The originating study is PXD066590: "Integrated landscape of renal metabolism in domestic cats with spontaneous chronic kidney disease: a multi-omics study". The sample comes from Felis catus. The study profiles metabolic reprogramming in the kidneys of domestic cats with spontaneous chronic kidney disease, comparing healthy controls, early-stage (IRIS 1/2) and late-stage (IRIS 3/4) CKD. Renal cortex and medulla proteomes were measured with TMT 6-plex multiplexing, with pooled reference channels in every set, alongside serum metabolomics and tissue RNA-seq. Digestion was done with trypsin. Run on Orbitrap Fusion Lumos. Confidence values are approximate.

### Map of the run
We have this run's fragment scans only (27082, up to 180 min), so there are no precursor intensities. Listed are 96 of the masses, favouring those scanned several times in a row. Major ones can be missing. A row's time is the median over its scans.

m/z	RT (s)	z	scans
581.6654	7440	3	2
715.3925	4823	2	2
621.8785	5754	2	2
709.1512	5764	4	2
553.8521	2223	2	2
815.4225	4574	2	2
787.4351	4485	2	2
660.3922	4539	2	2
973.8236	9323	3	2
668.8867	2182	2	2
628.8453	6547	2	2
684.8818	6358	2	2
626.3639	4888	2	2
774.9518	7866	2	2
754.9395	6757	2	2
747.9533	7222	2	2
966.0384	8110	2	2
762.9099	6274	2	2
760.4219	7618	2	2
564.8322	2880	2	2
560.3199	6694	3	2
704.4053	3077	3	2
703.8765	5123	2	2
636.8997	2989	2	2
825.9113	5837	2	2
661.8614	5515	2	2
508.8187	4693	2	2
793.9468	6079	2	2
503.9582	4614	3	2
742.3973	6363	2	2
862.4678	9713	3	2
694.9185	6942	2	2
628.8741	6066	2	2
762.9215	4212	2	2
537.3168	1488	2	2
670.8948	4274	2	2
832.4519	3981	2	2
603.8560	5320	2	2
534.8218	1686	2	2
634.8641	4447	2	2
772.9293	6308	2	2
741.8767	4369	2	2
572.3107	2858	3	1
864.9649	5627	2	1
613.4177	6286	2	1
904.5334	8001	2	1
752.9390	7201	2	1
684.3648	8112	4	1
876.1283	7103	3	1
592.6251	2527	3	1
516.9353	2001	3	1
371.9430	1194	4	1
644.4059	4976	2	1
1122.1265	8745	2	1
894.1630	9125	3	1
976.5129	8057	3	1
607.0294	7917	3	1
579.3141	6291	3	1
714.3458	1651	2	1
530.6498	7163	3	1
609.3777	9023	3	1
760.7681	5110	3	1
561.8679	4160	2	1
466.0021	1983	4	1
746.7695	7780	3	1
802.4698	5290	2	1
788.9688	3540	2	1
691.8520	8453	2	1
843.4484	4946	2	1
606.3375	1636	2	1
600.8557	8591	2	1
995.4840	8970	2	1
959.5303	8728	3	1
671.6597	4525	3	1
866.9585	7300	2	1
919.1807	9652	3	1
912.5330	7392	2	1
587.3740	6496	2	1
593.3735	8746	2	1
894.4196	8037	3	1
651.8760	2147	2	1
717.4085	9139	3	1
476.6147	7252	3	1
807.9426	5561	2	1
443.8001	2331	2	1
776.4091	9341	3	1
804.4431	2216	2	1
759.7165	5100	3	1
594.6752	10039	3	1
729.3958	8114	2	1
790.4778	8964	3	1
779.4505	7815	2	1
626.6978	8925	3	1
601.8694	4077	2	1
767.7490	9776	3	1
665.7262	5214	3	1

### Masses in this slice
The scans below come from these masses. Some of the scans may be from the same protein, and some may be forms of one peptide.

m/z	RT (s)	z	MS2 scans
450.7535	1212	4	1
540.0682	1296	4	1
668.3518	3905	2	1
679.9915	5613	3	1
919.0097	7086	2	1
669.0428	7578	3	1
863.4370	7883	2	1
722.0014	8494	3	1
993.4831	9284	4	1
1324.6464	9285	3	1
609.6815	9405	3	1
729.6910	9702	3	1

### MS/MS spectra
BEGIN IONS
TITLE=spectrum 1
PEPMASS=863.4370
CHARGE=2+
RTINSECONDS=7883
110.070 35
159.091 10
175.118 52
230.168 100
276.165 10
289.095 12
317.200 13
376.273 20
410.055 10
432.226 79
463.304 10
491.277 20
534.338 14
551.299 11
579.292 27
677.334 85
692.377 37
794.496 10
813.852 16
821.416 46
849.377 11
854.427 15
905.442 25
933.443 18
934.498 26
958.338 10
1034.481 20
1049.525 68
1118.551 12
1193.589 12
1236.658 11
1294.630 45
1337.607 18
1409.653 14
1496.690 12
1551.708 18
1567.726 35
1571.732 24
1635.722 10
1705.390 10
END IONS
Possible peptides:
- [+229.1629]-SDFLELDC[+57.0215]QLTR	99%
Assigned peaks: 175.12 is y1; 276.17 is y2; 677.33 is y5; 905.44 is y7; 1034.48 is y8; 1294.63 is y10; 1409.65 is y11; 317.20 is b1; 432.23 is b2; 579.29 is b3; 692.38 is b4; 821.42 is b5; 934.50 is b6; 1049.53 is b7; 1337.61 is b9; 551.30 is a3; 854.43 is precursor-18^2; 289.10 is int C[+57.0215]Q; 230.17 is cleaved tag
Probable second peptide in the scan: [+229.1629]-FNPETDFLTGK[+229.1629], 2+, precursor 863.97. Ions: 376.27 is y1; 491.28 is b2; 534.34 is y3; 933.44 is b6; 1193.59 is b8; 1236.66 is y9

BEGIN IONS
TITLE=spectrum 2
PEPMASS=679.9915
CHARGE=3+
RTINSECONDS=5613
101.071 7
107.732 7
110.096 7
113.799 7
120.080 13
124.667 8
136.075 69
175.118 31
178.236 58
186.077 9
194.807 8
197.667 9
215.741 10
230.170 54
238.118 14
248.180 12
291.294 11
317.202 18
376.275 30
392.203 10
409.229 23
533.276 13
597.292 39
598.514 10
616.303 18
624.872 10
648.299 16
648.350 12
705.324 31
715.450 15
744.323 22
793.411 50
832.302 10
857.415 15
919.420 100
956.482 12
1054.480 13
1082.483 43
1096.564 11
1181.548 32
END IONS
Possible peptides:
- [+229.1629]-SSEN[+0.9840]GVDYVIM[+15.9949]GMPHR	95%
Assigned peaks: 175.12 is y1; 409.23 is y3; 597.29 is y5; 744.32 is y6; 857.42 is y7; 956.48 is y8; 317.20 is b1; 533.28 is b3; 648.30 is b4; 705.32 is b5; 919.42 is b7; 1082.48 is b8; 1181.55 is b9; 392.20 is y3-17; 793.41 is y7-64; 1054.48 is a8; 136.08 is immonium Y; 230.17 is cleaved tag

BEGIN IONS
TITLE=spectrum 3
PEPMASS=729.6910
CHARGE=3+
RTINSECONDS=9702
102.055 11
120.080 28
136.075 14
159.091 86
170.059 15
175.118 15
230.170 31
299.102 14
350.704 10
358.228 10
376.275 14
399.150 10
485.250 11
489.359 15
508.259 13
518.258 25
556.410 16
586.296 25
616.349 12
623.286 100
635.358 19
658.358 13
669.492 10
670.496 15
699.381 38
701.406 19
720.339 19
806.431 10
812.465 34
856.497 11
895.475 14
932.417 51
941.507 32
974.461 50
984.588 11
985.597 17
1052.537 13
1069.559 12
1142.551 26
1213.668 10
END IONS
Possible peptides:
- [+229.1629]-YDDPPDWQEILTYFR	99%
Assigned peaks: 175.12 is y1; 485.25 is y3; 586.30 is y4; 699.38 is y5; 812.47 is y6; 941.51 is y7; 1069.56 is y8; 508.26 is b2; 623.29 is b3; 720.34 is b4; 932.42 is b6; 1052.54 is y8-17; 102.06 is immonium E; 120.08 is immonium F; 136.08 is immonium Y; 159.09 is immonium W; 230.17 is cleaved tag

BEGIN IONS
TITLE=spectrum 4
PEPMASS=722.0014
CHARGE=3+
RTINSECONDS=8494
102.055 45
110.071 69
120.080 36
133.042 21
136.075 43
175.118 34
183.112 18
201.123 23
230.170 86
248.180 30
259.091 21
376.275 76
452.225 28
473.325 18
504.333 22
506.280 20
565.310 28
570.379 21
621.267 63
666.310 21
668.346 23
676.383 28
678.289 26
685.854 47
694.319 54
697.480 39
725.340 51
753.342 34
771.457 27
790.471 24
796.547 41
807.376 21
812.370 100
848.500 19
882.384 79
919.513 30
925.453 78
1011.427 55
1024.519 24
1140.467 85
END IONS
Possible peptides:
- [+229.1629]-FEC[+57.0215]SEEEVLSC[+57.0215]LYNR	99%
Assigned peaks: 175.12 is y1; 452.23 is y3; 565.31 is y4; 725.34 is y5; 812.37 is y6; 925.45 is y7; 1024.52 is y8; 506.28 is b2; 666.31 is b3; 753.34 is b4; 882.38 is b5; 1011.43 is b6; 1140.47 is b7; 183.11 is int LS-18; 201.12 is int LS; 259.09 is int EE; 102.06 is immonium E; 120.08 is immonium F; 133.04 is immonium C(cam); 136.08 is immonium Y; 230.17 is cleaved tag

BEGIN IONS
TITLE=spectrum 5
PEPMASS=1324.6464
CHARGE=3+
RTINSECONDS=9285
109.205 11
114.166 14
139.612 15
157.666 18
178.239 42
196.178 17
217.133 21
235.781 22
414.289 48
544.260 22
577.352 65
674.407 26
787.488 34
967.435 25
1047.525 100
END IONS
Possible peptides:
- [+229.1629]-ALYPLMNVDDLYGTLYVPHDGTMDPAGTC[+57.0215]TALTR via the M+1 peak	60%
- none of these	40%
Assigned peaks: 1047.53 is y10; 414.29 is b2; 577.35 is b3; 674.41 is b4; 787.49 is b5

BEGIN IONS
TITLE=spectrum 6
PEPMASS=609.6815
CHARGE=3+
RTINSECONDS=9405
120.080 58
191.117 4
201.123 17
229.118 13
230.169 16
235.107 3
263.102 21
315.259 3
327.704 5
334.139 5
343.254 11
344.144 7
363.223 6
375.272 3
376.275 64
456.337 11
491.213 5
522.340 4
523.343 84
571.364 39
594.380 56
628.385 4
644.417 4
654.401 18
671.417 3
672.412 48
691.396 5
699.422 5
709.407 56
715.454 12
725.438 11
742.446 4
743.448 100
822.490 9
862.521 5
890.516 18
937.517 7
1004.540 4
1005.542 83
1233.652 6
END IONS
Possible peptides:
- [+229.1629]-LLDTAFDLDAFK[+229.1629]	99%
Assigned peaks: 376.28 is y1; 523.34 is y2; 594.38 is y3; 709.41 is y4; 822.49 is y5; 937.52 is y6; 343.25 is b1; 456.34 is b2; 571.36 is b3; 672.41 is b4; 743.45 is b5; 890.52 is b6; 1005.54 is b7; 1233.65 is b9; 691.40 is y4-18; 654.40 is b4-18; 725.44 is b5-18; 315.26 is a1; 644.42 is a4; 715.45 is a5; 862.52 is a6; 201.12 is int LD-28; 229.12 is int LD; 235.11 is int FD-28; 263.10 is int FD; 334.14 is int AFD; 344.14 is int DLD; 491.21 is int FDLD; 120.08 is immonium F; 230.17 is cleaved tag

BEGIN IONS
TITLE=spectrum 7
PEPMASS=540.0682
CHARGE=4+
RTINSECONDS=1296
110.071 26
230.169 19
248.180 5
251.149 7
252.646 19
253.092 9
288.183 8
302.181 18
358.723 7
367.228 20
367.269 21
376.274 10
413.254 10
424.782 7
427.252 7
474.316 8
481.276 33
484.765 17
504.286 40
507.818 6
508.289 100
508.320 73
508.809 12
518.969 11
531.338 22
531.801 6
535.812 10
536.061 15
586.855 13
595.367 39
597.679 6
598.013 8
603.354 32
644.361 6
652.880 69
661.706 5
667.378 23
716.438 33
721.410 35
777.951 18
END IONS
Possible peptides:
- [+229.1629]-HHVLHDQNVDK[+229.1629]K[+229.1629]	99%
Assigned peaks: 376.27 is y1; 367.27 is y2^2; 424.78 is y3^2; 474.32 is y4^2; 531.34 is y5^2; 595.37 is y6^2; 652.88 is y7^2; 721.41 is y8^2; 481.28 is y8^3; 777.95 is y9^2; 518.97 is y9^3; 597.68 is y11^3; 367.23 is b1; 504.29 is b2; 252.65 is b2^2; 603.35 is b3; 302.18 is b3^2; 716.44 is b4; 358.72 is b4^2; 427.25 is b5^2; 484.77 is b6^2; 586.86 is y6-17^2; 644.36 is y7-17^2; 535.81 is precursor-17^4; 251.15 is int LH; 253.09 is int HD; 110.07 is immonium H; 230.17 is cleaved tag; 536.06 is precursor-17^4+i; 598.01 is y11^3+i

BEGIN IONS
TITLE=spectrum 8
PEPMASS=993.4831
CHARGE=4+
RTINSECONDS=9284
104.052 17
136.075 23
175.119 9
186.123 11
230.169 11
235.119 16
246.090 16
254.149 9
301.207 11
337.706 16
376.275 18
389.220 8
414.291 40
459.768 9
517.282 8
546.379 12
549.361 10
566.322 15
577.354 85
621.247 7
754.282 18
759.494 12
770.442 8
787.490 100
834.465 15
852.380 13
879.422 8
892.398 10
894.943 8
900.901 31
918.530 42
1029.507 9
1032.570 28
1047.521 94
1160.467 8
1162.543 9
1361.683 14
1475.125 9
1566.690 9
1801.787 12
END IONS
Possible peptides:
- [+229.1629]-ALYPLMNVDDLYGTLYVPHDGTMDPAGTC[+57.0215]TALTR	90%
Assigned peaks: 175.12 is y1; 1047.52 is y10; 1162.54 is y11; 1566.69 is y15; 852.38 is y16^2; 900.90 is y17^2; 301.21 is b1; 414.29 is b2; 577.35 is b3; 787.49 is b5; 918.53 is b6; 1032.57 is b7; 1361.68 is b10; 186.12 is y3-18^2; 1029.51 is y10-18; 549.36 is a3; 759.49 is a5; 235.12 is int PH; 246.09 is int MN; 104.05 is immonium M; 136.08 is immonium Y; 230.17 is cleaved tag

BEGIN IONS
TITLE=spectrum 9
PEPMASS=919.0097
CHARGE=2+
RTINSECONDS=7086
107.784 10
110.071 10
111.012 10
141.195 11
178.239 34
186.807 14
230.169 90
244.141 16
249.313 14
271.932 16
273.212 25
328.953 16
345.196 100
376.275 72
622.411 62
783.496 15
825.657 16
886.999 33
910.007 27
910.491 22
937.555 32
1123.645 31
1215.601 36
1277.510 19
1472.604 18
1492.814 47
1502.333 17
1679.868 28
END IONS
Possible peptides:
- [+229.1629]-DPSGQSVSLDFVK[+229.1629]	90%
Assigned peaks: 376.28 is y1; 622.41 is y3; 937.56 is y6; 1123.65 is y8; 1492.81 is y12; 345.20 is b1; 1215.60 is b10; 910.01 is precursor-18^2; 910.49 is precursor-17^2; 230.17 is cleaved tag

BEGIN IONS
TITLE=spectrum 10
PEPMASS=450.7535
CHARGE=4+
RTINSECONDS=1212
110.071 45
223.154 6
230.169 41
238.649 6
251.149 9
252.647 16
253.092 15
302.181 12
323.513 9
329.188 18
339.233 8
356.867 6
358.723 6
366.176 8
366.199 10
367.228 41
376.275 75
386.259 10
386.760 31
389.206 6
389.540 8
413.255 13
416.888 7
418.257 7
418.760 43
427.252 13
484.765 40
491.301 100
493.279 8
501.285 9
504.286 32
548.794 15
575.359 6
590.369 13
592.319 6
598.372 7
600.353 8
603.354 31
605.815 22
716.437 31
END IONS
Compared with scan 7, the neutral mass is about 357.26 Da lighter. Recurring here: scan 7's b2^2, b3, b3^2, b4, b4^2, b5^2, b6^2 and y1.
Possible peptides:
- [+229.1629]-HHVLHDQNVDK[+229.1629]	99%
Assigned peaks: 376.28 is y1; 491.30 is y2; 590.37 is y3; 367.23 is b1; 504.29 is b2; 252.65 is b2^2; 603.35 is b3; 302.18 is b3^2; 716.44 is b4; 358.72 is b4^2; 427.25 is b5^2; 484.77 is b6^2; 323.51 is b6^3; 548.79 is b7^2; 366.20 is b7^3; 605.82 is b8^2; 339.23 is a1; 575.36 is a3; 223.15 is int LH-28; 251.15 is int LH; 253.09 is int HD; 366.18 is int LHD; 110.07 is immonium H; 230.17 is cleaved tag

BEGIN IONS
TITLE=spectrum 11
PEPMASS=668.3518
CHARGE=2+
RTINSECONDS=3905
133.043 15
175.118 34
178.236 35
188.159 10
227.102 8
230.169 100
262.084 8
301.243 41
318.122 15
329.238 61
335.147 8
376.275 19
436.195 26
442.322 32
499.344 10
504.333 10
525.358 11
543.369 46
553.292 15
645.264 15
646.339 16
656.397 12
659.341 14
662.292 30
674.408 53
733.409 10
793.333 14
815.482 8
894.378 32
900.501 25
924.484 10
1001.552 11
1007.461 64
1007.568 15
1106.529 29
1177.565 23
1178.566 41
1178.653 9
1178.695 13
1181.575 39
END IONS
Possible peptides:
- [+229.1629]-VLTMPETC[+57.0215]R	99%
Assigned peaks: 175.12 is y1; 335.15 is y2; 436.20 is y3; 662.29 is y5; 793.33 is y6; 894.38 is y7; 1007.46 is y8; 329.24 is b1; 442.32 is b2; 543.37 is b3; 674.41 is b4; 900.50 is b6; 1001.55 is b7; 318.12 is y2-17; 645.26 is y5-17; 525.36 is b3-18; 656.40 is b4-18; 301.24 is a1; 659.34 is precursor-18^2; 227.10 is int PE; 262.08 is int TC[+57.0215]; 133.04 is immonium C(cam); 230.17 is cleaved tag

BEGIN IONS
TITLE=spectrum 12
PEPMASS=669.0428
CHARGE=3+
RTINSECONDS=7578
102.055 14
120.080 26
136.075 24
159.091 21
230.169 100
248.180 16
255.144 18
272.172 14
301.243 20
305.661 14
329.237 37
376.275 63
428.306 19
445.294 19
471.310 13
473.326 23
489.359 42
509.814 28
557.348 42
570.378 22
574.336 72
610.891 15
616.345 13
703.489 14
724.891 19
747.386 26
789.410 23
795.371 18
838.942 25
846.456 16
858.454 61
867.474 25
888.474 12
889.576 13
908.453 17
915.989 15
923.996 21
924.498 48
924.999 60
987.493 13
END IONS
Possible peptides:
- [+229.1629]-VVEWDEEFLK[+229.1629]PR	99%
Assigned peaks: 272.17 is y2; 889.58 is y5; 445.29 is y5^2; 509.81 is y6^2; 574.34 is y7^2; 724.89 is y9^2; 789.41 is y10^2; 838.94 is y11^2; 329.24 is b1; 428.31 is b2; 557.35 is b3; 858.45 is b5; 987.49 is b6; 867.47 is b10^2; 255.14 is y2-17; 301.24 is a1; 102.06 is immonium E; 120.08 is immonium F; 159.09 is immonium W; 230.17 is cleaved tag
Probable second peptide in the scan: [+229.1629]-DASLMVTNDGATILK[+229.1629], 3+, precursor 669.71. Ions: 376.28 is y1; 489.36 is y2; 616.35 is b4; 703.49 is y4; 747.39 is b5; 846.46 is b6

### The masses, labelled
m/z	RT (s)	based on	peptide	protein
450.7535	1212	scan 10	[+229.1629]-HHVLHDQNVDK[+229.1629]	OGDH
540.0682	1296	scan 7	[+229.1629]-HHVLHDQNVDK[+229.1629]K[+229.1629]	OGDH
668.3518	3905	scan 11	[+229.1629]-VLTMPETC[+57.0215]R	PSMD1
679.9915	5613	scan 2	[+229.1629]-SSEN[+0.9840]GVDYVIM[+15.9949]GMPHR	OGDH
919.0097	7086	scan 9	[+229.1629]-DPSGQSVSLDFVK[+229.1629]	SARDH
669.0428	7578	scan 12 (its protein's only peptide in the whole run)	[+229.1629]-VVEWDEEFLK[+229.1629]PR	IGSF3 (rests on one peptide)
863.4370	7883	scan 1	[+229.1629]-SDFLELDC[+57.0215]QLTR	TRIB1
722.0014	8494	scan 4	[+229.1629]-FEC[+57.0215]SEEEVLSC[+57.0215]LYNR	PRKAA1
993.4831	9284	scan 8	[+229.1629]-ALYPLMNVDDLYGTLYVPHDGTMDPAGTC[+57.0215]TALTR	SARDH
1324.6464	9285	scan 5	[+229.1629]-ALYPLMNVDDLYGTLYVPHDGTMDPAGTC[+57.0215]TALTR via the M+1 peak (uncertain)	SARDH, if the peptide is right
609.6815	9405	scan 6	[+229.1629]-LLDTAFDLDAFK[+229.1629]	OGDH
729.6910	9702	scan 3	[+229.1629]-YDDPPDWQEILTYFR	PSMC3

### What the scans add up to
- Scans 2, 6, 7 and 10: 4 peptides of 2-oxoglutarate dehydrogenase complex component E1 (OGDH, A0ABI7XT75). These scans cover residues 308-323, 698-709 and 1020-1031 of its 1034 residues.
- Scans 8 and 9: 2 peptides of Sarcosine dehydrogenase (SARDH, A0ABI7VTS0). These scans cover residues 259-292 and 942-954 of its 988 residues. Scan 5 may belong here too.